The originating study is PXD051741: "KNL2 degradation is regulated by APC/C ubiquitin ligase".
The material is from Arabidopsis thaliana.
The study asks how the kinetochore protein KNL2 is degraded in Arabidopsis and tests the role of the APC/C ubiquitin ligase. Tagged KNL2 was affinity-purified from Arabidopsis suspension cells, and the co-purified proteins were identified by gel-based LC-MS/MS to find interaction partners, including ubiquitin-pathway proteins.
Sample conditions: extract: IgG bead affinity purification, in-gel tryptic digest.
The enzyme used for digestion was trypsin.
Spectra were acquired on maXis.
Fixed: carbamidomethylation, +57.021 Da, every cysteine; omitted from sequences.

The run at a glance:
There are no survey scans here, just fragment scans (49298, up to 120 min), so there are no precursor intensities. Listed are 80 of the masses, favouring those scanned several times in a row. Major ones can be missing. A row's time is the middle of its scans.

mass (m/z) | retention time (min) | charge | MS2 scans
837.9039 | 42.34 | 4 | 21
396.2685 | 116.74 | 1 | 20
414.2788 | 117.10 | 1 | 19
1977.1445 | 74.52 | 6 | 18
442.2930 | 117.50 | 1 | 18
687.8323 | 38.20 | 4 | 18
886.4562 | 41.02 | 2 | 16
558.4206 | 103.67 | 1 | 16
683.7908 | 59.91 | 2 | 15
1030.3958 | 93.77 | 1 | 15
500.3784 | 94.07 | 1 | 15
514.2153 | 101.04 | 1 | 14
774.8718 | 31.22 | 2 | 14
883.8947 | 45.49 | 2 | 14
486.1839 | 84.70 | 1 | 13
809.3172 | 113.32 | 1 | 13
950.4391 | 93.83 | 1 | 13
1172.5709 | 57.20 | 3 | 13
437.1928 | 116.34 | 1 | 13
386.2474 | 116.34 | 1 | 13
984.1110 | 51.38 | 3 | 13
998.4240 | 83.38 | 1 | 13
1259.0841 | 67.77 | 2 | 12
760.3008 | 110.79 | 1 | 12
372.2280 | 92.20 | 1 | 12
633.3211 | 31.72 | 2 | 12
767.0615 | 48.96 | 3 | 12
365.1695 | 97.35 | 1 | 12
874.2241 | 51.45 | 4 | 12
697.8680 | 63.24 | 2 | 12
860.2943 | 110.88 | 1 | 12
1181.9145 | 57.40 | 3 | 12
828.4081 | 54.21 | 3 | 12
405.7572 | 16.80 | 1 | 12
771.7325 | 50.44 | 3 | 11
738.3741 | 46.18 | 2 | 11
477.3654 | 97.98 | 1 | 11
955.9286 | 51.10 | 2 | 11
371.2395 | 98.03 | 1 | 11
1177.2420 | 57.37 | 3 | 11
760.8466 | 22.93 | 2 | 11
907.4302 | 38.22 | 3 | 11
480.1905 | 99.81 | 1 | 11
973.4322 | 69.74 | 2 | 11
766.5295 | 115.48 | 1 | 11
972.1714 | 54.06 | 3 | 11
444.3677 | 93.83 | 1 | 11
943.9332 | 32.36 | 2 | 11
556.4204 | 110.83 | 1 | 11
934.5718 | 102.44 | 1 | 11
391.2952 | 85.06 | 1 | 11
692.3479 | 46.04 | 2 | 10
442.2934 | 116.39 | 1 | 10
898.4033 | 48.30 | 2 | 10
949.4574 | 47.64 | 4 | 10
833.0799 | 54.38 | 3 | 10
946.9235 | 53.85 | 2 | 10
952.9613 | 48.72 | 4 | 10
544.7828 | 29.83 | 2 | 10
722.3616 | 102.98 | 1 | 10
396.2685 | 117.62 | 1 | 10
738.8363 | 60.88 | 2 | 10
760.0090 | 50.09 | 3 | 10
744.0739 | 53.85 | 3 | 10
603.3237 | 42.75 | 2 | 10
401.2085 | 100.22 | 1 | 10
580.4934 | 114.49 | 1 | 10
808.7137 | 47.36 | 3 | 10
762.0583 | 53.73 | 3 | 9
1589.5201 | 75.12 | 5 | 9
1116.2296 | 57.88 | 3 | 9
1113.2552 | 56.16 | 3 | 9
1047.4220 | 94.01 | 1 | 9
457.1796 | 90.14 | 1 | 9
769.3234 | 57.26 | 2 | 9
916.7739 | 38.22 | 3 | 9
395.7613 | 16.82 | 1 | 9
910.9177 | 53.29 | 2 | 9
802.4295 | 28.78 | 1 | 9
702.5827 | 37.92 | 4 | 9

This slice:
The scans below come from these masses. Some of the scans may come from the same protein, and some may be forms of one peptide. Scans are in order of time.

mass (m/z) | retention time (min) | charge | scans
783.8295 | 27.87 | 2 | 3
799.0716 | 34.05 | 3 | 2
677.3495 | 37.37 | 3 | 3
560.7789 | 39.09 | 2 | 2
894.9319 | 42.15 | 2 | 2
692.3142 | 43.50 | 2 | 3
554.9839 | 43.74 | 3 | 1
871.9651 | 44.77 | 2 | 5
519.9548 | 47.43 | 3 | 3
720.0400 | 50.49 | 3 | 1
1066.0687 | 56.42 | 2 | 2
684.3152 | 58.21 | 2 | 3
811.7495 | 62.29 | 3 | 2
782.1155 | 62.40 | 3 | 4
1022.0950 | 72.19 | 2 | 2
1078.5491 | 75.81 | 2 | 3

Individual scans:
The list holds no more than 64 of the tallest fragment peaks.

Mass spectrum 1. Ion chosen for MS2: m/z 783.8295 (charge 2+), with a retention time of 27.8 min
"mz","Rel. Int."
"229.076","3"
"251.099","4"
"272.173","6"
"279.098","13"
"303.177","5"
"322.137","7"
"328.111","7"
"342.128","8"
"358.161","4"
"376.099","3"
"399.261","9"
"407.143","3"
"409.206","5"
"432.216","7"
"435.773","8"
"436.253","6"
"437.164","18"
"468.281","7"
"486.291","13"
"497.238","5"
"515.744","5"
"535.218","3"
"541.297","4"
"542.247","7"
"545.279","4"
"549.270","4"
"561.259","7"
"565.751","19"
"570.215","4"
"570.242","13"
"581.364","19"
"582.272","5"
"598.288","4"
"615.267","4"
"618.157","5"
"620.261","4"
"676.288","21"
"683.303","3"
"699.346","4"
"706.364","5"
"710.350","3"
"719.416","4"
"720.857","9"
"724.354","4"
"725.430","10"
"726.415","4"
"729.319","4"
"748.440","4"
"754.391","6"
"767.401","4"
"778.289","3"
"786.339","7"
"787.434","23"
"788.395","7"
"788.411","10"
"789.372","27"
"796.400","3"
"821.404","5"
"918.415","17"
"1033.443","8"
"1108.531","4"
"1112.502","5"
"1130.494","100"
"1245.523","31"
Ion assignments:
303.177  y2 +QR
432.216  y3 +E
561.259  y4 +E
676.288  y5 +D
789.372  y6 +I
918.415  y7 +E
1033.443  y8 +D
1130.494  y9 +P
565.751  y9++
1245.523  y10 +D
322.137  b3 +SAY
437.164  b4 +D
778.289  b7 +PDE
279.098  YD internal
328.111  DPD internal
342.128  PDE internal
358.161  DEI internal
570.242  PDEID internal
Proposed peptides:
#1 SAYDPDEIDEEQR	99%

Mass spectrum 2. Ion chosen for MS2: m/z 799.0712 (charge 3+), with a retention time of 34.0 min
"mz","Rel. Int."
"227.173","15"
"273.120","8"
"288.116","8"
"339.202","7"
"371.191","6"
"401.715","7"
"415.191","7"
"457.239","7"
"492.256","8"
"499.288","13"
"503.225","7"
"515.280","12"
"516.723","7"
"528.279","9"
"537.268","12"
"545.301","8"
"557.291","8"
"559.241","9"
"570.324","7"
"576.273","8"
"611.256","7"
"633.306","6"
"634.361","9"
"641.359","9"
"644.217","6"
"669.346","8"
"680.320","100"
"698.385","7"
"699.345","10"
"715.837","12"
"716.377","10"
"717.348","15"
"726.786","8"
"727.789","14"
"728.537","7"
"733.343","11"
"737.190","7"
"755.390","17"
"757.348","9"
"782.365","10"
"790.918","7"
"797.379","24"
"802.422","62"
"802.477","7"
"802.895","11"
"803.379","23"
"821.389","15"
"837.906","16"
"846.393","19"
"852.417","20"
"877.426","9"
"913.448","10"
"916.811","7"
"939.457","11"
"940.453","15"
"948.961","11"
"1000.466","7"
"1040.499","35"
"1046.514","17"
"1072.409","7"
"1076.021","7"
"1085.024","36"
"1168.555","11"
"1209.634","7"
Ion assignments:
852.417  y7
939.457  y8 +S
1040.499  y9 +T
1168.555  y10 +Q
821.389  y15++
913.448  y17++ +AI
948.961  y18++ +A
1085.024  y21++ +SGQ
227.173  b2 +IL
499.288  b5 +SGQ
570.324  b6 +A
641.359  b7 +A
576.273  y10-NH3++
940.453  y18-NH3++
1076.021  y21-H2O++
1209.634  b13-H2O
273.120  SGQ internal
Proposed peptides:
#1 ILSGQAAIGSETVQTSPIENDHK	90%

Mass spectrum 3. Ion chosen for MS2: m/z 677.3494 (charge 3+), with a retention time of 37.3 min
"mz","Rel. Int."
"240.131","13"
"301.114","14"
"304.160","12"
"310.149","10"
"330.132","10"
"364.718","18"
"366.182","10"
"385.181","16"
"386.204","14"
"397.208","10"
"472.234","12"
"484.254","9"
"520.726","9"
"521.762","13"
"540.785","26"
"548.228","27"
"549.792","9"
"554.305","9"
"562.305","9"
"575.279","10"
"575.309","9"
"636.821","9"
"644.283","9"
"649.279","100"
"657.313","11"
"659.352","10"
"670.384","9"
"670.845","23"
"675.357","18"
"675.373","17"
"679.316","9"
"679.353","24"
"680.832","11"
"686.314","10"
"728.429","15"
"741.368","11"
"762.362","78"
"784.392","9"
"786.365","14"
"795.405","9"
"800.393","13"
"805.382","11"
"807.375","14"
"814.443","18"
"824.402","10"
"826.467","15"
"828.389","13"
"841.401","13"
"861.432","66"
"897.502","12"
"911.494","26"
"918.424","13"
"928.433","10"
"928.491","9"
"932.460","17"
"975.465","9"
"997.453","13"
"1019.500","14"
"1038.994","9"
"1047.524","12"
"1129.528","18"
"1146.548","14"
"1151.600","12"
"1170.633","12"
Ion assignments:
304.160  y2 +ER
548.228  y4 +DE
649.279  y5 +T
762.362  y6 +L
861.432  y7 +V
932.460  y8 +A
1019.500  y9 +S
826.467  b7
897.502  b8 +A
549.792  b10++ +NS
540.785  b10-H2O++
1151.600  b11-H2O
386.204  IANS internal
Proposed peptides:
#1 IKENIDIANSAVLTDEER	99%

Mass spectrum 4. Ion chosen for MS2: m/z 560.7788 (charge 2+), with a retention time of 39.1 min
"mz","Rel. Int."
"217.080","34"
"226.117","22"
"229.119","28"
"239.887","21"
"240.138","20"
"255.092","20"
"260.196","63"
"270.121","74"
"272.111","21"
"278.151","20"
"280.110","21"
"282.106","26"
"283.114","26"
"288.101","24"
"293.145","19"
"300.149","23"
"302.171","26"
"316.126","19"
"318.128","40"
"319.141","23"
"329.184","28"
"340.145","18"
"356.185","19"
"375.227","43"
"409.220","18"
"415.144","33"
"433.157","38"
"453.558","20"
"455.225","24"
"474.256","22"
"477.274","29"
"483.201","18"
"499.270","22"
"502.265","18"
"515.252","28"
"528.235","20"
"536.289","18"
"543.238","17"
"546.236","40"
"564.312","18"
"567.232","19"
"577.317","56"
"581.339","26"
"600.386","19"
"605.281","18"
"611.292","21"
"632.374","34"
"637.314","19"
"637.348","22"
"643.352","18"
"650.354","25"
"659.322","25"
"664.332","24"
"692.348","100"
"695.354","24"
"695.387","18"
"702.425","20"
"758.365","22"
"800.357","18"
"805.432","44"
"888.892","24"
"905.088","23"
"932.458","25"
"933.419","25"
Ion assignments:
260.196  y2 +IK
375.227  y3 +D
577.317  y5 +TT
692.348  y6 +D
805.432  y7 +L
316.126  b2 +EW
Proposed peptides:
#1 EWLDTTDIK	80%
#2 other	20%

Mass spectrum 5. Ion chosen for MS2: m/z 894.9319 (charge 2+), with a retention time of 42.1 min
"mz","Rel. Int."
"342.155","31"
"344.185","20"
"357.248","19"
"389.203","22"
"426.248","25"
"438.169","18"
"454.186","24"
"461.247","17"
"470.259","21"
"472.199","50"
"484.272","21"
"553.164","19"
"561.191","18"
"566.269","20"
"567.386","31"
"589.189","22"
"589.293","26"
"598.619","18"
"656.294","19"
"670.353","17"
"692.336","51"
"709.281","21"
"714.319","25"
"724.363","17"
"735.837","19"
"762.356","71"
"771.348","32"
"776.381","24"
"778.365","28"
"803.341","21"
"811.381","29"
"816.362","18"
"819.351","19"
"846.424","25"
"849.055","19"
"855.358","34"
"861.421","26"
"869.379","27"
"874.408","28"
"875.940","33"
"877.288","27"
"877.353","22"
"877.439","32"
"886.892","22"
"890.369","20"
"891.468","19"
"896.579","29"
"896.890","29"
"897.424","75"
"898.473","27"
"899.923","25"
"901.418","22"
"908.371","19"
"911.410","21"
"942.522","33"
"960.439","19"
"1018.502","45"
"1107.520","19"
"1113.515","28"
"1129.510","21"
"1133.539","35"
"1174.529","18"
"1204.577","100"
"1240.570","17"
Ion assignments:
762.356  y6
861.421  y7 +V
1133.539  y10 +NSA
1204.577  y11 +A
472.199  b4
454.186  b4-H2O
911.410  b9-NH3
Proposed peptides:
#1 ENIDIANSAVLTDEER	90%

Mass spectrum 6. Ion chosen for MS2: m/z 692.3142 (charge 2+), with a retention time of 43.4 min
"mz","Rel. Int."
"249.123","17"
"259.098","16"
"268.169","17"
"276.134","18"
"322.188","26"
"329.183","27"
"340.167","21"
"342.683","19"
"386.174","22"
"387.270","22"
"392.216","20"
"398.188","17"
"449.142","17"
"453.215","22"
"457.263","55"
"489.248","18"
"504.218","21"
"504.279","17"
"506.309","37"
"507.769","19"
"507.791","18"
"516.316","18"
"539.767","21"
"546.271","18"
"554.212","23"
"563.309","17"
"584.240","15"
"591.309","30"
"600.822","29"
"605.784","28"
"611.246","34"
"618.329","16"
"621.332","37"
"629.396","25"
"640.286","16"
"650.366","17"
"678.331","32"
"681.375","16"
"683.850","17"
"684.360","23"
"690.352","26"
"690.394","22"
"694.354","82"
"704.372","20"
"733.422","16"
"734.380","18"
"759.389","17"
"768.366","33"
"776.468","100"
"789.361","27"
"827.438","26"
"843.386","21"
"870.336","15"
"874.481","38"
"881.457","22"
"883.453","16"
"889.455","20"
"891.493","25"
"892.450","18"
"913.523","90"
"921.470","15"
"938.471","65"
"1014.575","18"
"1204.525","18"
Ion assignments:
322.188  y2 +FR
506.309  y4 +AI
621.332  y5 +D
768.366  y6 +M(+15.99)
881.457  y7 +L
938.471  y8 +G
704.372  y6-CH4SO
874.481  y8-CH4SO
539.767  y10-H2O++
Proposed peptides:
#1 GDDGTGLM(+15.99)DAIFR	90%

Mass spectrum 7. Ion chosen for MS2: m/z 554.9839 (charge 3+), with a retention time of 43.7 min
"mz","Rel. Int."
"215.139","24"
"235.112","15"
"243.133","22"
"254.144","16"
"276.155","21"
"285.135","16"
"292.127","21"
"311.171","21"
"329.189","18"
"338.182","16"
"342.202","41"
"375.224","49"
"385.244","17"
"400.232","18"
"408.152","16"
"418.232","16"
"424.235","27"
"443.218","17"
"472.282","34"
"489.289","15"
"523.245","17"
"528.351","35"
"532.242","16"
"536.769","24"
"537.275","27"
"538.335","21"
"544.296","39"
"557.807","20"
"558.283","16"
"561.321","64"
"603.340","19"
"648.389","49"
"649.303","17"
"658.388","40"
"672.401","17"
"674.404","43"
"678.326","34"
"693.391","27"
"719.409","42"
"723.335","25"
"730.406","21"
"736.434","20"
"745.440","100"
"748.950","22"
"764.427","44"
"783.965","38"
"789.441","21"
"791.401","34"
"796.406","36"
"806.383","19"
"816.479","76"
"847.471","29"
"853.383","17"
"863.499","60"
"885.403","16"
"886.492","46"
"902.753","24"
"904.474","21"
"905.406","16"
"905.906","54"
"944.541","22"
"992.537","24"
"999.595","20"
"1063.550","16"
Ion assignments:
276.155  y2 +EK
375.224  y3 +V
561.321  y5 +SV
674.404  y6 +L
745.440  y7 +A
816.479  y8 +A
944.541  y9 +Q
719.409  b6
847.471  b7 +Q
424.235  b7++
544.296  y5-NH3
329.189  y6-NH3++
400.232  y8-NH3++
538.335  b5-H2O
Proposed peptides:
#1 KINTVYQAALSVVEK	99%

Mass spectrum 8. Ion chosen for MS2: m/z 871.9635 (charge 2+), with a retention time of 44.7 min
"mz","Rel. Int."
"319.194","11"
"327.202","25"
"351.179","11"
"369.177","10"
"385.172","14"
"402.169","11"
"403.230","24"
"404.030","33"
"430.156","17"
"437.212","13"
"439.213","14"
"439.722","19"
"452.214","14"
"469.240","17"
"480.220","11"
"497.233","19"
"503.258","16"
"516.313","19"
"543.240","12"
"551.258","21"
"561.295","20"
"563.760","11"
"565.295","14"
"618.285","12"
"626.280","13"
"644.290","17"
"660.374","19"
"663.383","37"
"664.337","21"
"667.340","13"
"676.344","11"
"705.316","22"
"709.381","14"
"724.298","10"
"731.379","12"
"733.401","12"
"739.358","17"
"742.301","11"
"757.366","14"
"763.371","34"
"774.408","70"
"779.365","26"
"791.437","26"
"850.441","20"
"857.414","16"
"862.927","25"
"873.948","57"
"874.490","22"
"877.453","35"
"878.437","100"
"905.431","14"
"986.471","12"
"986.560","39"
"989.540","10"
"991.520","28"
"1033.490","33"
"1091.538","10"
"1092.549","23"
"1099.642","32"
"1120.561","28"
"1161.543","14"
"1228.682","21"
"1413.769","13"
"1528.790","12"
Ion assignments:
319.194  y3 +ATK
561.295  y5 +NQ
660.374  y6 +V
774.408  y7 +N
986.560  y9 +LV
1099.642  y10 +L
1228.682  y11 +E
1413.769  y13 +GQ
1528.790  y14 +D
644.290  b6
757.366  b7 +L
369.177  b4-H2O
497.233  b5-H2O
626.280  b6-H2O
739.358  b7-H2O
327.202  LVN internal
430.156  DGQE internal
Proposed peptides:
#1 TIDGQELLVNVNQATK	99%

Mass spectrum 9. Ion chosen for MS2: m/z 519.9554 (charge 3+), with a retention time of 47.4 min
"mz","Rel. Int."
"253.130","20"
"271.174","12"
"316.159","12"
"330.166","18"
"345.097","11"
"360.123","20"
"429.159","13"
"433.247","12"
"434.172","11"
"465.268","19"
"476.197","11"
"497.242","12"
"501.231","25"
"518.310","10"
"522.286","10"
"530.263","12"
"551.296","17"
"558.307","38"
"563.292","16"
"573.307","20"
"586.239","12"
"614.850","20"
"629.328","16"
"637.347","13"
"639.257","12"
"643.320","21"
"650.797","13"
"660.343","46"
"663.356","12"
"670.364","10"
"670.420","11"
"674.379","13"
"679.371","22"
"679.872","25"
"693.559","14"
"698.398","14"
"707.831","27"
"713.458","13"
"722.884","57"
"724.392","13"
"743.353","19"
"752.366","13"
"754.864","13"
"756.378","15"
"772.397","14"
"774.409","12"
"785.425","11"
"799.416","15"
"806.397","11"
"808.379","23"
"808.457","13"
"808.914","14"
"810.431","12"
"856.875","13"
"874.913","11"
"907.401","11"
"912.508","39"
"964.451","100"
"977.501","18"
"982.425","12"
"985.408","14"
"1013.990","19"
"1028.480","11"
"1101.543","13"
Ion assignments:
563.292  y5
660.343  y6 +P
465.268  y8++ +IR
558.307  y9++ +W
614.850  y10++ +L
679.371  y11++ +E
722.884  y12++ +S
330.166  b3 +LSE
629.328  b5 +LW
643.320  y6-NH3
799.416  y7-NH3
912.508  y8-NH3
670.364  y11-H2O++
679.872  y11++ isotope
Proposed peptides:
#1 LSELWIRPPFSGR	99%

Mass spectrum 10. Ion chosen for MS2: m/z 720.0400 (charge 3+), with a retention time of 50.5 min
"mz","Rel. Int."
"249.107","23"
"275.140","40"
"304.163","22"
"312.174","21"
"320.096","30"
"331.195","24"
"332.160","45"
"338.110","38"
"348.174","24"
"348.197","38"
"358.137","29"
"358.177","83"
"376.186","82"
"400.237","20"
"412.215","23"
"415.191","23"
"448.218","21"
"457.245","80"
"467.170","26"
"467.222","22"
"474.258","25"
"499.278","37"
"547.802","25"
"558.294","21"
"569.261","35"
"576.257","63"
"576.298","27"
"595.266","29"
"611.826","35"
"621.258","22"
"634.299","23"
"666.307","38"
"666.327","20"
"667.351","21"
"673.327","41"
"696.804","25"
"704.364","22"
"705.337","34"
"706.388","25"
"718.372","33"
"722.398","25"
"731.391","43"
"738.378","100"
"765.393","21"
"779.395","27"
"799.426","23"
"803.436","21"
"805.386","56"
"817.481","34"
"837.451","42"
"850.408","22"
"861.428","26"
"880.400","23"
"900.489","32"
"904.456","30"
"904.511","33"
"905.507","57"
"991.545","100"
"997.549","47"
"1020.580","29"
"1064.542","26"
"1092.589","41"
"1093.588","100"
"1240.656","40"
Ion assignments:
706.388  y6
803.436  y7 +P
900.489  y8 +P
997.549  y9 +P
499.278  y9++
547.802  y10++ +P
880.400  b9
1064.542  b11 +AL
731.391  y14-NH3++
Proposed peptides:
#1 GVEPPAEEAALPPPPTSVPFR	90%
Looks chimeric with: SLFTSSSSILLER, charge 2, m/z 720.39; its peaks: y2 304.163, y7 817.481, y8 904.511, y9 991.545, y10 1092.589

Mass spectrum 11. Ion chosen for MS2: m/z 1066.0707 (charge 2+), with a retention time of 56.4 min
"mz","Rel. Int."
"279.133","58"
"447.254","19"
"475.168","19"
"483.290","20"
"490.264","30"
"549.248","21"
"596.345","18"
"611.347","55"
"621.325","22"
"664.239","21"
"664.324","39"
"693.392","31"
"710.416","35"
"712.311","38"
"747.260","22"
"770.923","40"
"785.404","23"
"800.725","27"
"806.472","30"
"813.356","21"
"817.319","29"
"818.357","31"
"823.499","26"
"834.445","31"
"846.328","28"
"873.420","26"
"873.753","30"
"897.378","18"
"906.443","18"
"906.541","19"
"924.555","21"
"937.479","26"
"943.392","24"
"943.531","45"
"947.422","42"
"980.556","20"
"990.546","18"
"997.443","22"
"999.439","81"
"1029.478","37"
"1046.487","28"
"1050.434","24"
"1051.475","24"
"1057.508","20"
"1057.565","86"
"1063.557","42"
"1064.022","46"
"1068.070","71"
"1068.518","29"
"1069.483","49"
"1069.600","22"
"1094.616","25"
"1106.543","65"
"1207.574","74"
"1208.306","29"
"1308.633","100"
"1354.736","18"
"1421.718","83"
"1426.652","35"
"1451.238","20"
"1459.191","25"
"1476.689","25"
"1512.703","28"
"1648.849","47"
Ion assignments:
490.264  y4
664.324  y6 +SS
1106.543  y10
1207.574  y11 +T
1308.633  y12 +T
1421.718  y13 +L
1648.849  y15 +QV
483.290  b5
611.347  b6 +Q
710.416  b7 +V
823.499  b8 +L
924.555  b9 +T
1354.736  b13
693.392  b7-NH3
806.472  b8-NH3
906.541  b9-H2O
1094.616  b11-H2O
1057.565  prec-NH3++
Proposed peptides:
#1 LANALQVLTTSNQLSSSLDR	90%

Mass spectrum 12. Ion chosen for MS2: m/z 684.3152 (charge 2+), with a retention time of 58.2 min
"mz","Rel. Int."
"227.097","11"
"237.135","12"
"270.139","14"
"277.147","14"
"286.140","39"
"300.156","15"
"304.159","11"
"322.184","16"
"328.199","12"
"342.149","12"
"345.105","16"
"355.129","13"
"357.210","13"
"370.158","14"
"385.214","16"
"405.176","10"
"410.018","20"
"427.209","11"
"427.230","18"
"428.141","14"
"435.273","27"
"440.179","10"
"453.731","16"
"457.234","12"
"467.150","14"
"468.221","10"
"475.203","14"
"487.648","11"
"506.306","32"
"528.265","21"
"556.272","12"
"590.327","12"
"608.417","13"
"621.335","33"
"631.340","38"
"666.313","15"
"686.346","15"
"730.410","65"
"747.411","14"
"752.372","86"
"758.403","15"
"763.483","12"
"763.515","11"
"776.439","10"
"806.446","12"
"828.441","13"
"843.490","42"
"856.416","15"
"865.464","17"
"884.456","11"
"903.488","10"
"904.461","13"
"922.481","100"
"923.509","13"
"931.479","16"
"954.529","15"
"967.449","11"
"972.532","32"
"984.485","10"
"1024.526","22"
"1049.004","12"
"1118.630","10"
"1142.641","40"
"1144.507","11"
Compared with scan 6, this peptide measures about 16.00 Da lighter. Shared peaks include scan 6's y2, y4 and y5. Moved by the same mass: scan 6's y6 to 752.372, y7 to 865.464, y8 to 922.481.
Ion assignments:
322.184  y2 +FR
435.273  y3 +I
506.306  y4 +A
621.335  y5 +D
752.372  y6 +M
865.464  y7 +L
922.481  y8 +G
345.105  b4
904.461  y8-H2O
428.141  b5-H2O
300.156  DAI internal
Proposed peptides:
#1 GDDGTGLMDAIFR	99%

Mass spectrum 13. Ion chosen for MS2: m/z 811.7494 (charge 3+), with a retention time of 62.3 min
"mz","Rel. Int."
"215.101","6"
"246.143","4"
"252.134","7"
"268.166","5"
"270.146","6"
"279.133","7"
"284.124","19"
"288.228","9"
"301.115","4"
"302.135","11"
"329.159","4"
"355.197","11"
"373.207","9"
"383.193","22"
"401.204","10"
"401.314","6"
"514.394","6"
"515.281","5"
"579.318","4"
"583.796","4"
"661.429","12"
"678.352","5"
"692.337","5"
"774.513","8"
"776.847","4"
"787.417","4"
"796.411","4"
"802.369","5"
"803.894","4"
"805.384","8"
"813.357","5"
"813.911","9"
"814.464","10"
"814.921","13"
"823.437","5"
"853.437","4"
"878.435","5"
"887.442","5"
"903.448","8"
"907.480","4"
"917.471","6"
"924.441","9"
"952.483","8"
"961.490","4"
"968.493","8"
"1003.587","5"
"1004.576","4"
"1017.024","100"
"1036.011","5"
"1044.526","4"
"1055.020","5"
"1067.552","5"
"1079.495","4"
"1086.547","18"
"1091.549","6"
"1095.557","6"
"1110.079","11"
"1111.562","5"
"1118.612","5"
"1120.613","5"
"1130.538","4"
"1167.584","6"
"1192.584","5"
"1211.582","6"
Ion assignments:
692.337  y6
968.493  y17++
1017.024  y18++ +P
1110.079  y20++ +SV
1167.584  y21++ +D
215.101  b2 +VD
302.135  b3 +S
401.204  b4 +V
814.921  b15++
787.417  y7-H2O
284.124  b3-H2O
383.193  b4-H2O
373.207  a4
Proposed peptides:
#1 VDSVPTSSLEGIKEWLDTTDIK	90%

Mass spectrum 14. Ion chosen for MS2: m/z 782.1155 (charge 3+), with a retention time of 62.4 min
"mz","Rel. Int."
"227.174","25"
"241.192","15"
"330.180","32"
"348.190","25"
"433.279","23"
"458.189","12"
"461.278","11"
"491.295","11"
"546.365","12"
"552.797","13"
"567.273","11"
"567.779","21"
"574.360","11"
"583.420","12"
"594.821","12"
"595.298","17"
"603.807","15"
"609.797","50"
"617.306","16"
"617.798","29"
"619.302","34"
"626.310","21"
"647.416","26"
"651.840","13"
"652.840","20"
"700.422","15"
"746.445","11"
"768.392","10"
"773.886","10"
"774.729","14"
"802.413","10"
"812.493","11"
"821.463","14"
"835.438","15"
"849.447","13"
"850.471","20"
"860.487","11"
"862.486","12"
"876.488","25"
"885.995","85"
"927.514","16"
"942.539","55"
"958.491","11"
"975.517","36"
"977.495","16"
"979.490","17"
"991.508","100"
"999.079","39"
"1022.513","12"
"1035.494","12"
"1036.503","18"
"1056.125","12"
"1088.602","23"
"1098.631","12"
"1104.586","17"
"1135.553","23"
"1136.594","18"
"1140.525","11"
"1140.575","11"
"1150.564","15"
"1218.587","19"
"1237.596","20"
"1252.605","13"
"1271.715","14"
Ion assignments:
700.422  y6
1271.715  y11
850.471  y15++
885.995  y16++ +A
942.539  y17++ +L
999.079  y18++ +L
348.190  b3 +FSL
461.278  b4 +L
574.360  b5 +L
330.180  b3-H2O
862.486  b16-H2O++
433.279  a4
546.365  a5
Proposed peptides:
#1 FSLLLADTVLVTDQKPELLTK	90%

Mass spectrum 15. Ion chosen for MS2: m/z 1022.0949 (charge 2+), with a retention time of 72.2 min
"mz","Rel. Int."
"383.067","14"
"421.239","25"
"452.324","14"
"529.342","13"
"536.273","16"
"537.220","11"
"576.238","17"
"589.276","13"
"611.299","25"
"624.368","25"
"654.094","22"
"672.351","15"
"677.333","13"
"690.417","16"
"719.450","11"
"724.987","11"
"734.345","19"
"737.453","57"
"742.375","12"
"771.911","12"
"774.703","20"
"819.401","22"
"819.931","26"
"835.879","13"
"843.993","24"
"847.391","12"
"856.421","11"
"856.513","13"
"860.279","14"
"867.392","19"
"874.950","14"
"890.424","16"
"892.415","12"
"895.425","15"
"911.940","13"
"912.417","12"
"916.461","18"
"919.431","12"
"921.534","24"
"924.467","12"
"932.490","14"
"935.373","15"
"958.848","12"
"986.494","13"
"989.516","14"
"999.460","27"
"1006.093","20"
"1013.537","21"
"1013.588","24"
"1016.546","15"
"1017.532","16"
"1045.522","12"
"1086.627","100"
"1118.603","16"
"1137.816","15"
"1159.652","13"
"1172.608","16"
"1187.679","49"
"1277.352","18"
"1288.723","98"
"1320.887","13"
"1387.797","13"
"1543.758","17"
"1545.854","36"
Ion assignments:
529.342  y4
1086.627  y9
1187.679  y10 +T
1288.723  y11 +T
1387.797  y12 +V
1545.854  y14 +GT
856.513  b9
921.534  y17-NH3++
737.453  b8-H2O
1013.588  prec-NH3++
Proposed peptides:
#1 ALLSIGTVTTPVVFDQLLR	90%

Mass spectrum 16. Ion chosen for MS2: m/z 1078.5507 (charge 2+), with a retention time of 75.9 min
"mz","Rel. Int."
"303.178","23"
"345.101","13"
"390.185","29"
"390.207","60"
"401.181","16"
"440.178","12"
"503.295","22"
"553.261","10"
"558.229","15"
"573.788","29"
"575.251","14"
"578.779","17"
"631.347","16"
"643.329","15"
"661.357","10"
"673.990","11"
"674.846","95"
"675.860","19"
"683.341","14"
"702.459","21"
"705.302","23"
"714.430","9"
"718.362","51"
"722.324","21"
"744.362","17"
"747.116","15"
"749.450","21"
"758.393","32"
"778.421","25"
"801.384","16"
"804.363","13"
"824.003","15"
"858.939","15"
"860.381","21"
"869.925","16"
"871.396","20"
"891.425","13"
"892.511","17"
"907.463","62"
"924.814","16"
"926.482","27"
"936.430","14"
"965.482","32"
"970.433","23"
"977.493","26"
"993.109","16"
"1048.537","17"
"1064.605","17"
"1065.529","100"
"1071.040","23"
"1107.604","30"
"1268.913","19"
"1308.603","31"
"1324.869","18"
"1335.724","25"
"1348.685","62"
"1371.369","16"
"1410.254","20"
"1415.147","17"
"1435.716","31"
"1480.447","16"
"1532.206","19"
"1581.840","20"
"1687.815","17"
Ion assignments:
892.511  y8
1107.604  y11 +TGG
1335.724  y13 +DI
1581.840  y15 +FV
575.251  b5
722.324  b6 +F
936.430  b8 +VD
977.493  y18-NH3++
558.229  b5-NH3
705.302  b6-NH3
804.363  b7-NH3
Proposed peptides:
#1 NANFQFVDITGGLSDLFAVK	90%

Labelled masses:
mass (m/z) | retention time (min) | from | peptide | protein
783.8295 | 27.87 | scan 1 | SAYDPDEIDEEQR | SPT16
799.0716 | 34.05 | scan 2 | ILSGQAAIGSETVQTSPIENDHK | RBM25
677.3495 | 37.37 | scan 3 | IKENIDIANSAVLTDEER | RBM25
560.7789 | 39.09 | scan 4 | EWLDTTDIK (uncertain) | SPT16, if the peptide is right
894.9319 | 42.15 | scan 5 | ENIDIANSAVLTDEER | RBM25
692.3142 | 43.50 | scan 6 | GDDGTGLM(+15.99)DAIFR | SPT16
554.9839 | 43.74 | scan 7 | KINTVYQAALSVVEK | SPT16
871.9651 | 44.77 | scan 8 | TIDGQELLVNVNQATK | RBM25
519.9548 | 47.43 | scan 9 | LSELWIRPPFSGR | SPT16
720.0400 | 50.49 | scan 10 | GVEPPAEEAALPPPPTSVPFR | MAG5
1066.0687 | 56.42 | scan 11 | LANALQVLTTSNQLSSSLDR | Exportin-4 (A0A1I9LPW2)
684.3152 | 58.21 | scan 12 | GDDGTGLMDAIFR | SPT16
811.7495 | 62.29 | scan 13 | VDSVPTSSLEGIKEWLDTTDIK | SPT16
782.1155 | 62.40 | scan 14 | FSLLLADTVLVTDQKPELLTK | SPT16
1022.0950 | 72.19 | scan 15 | ALLSIGTVTTPVVFDQLLR | Exportin-4 (A0A1I9LPW2)
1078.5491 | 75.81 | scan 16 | NANFQFVDITGGLSDLFAVK | SPT16

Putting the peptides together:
- Scans 1, 6, 7, 9, 12, 13, 14 and 16: 7 peptides of FACT complex subunit SPT16 (SPT16, O82491). These scans cover residues 131-143, 181-200, 350-364, 428-448, 680-692, 777-789 and 898-919 of its 1074 residues. Scan 4 may belong here too.
- Scans 2, 3, 5 and 8: 4 peptides of RNA-binding motif protein 25 (RBM25, Q8VY15). These scans cover residues 268-283, 336-353 and 582-604 of its 899 residues.
- Scans 11 and 15: 2 peptides of Exportin-4 (At3g04490, A0A1I9LPW2). These scans cover residues 481-499 and 1213-1232 of its 1256 residues.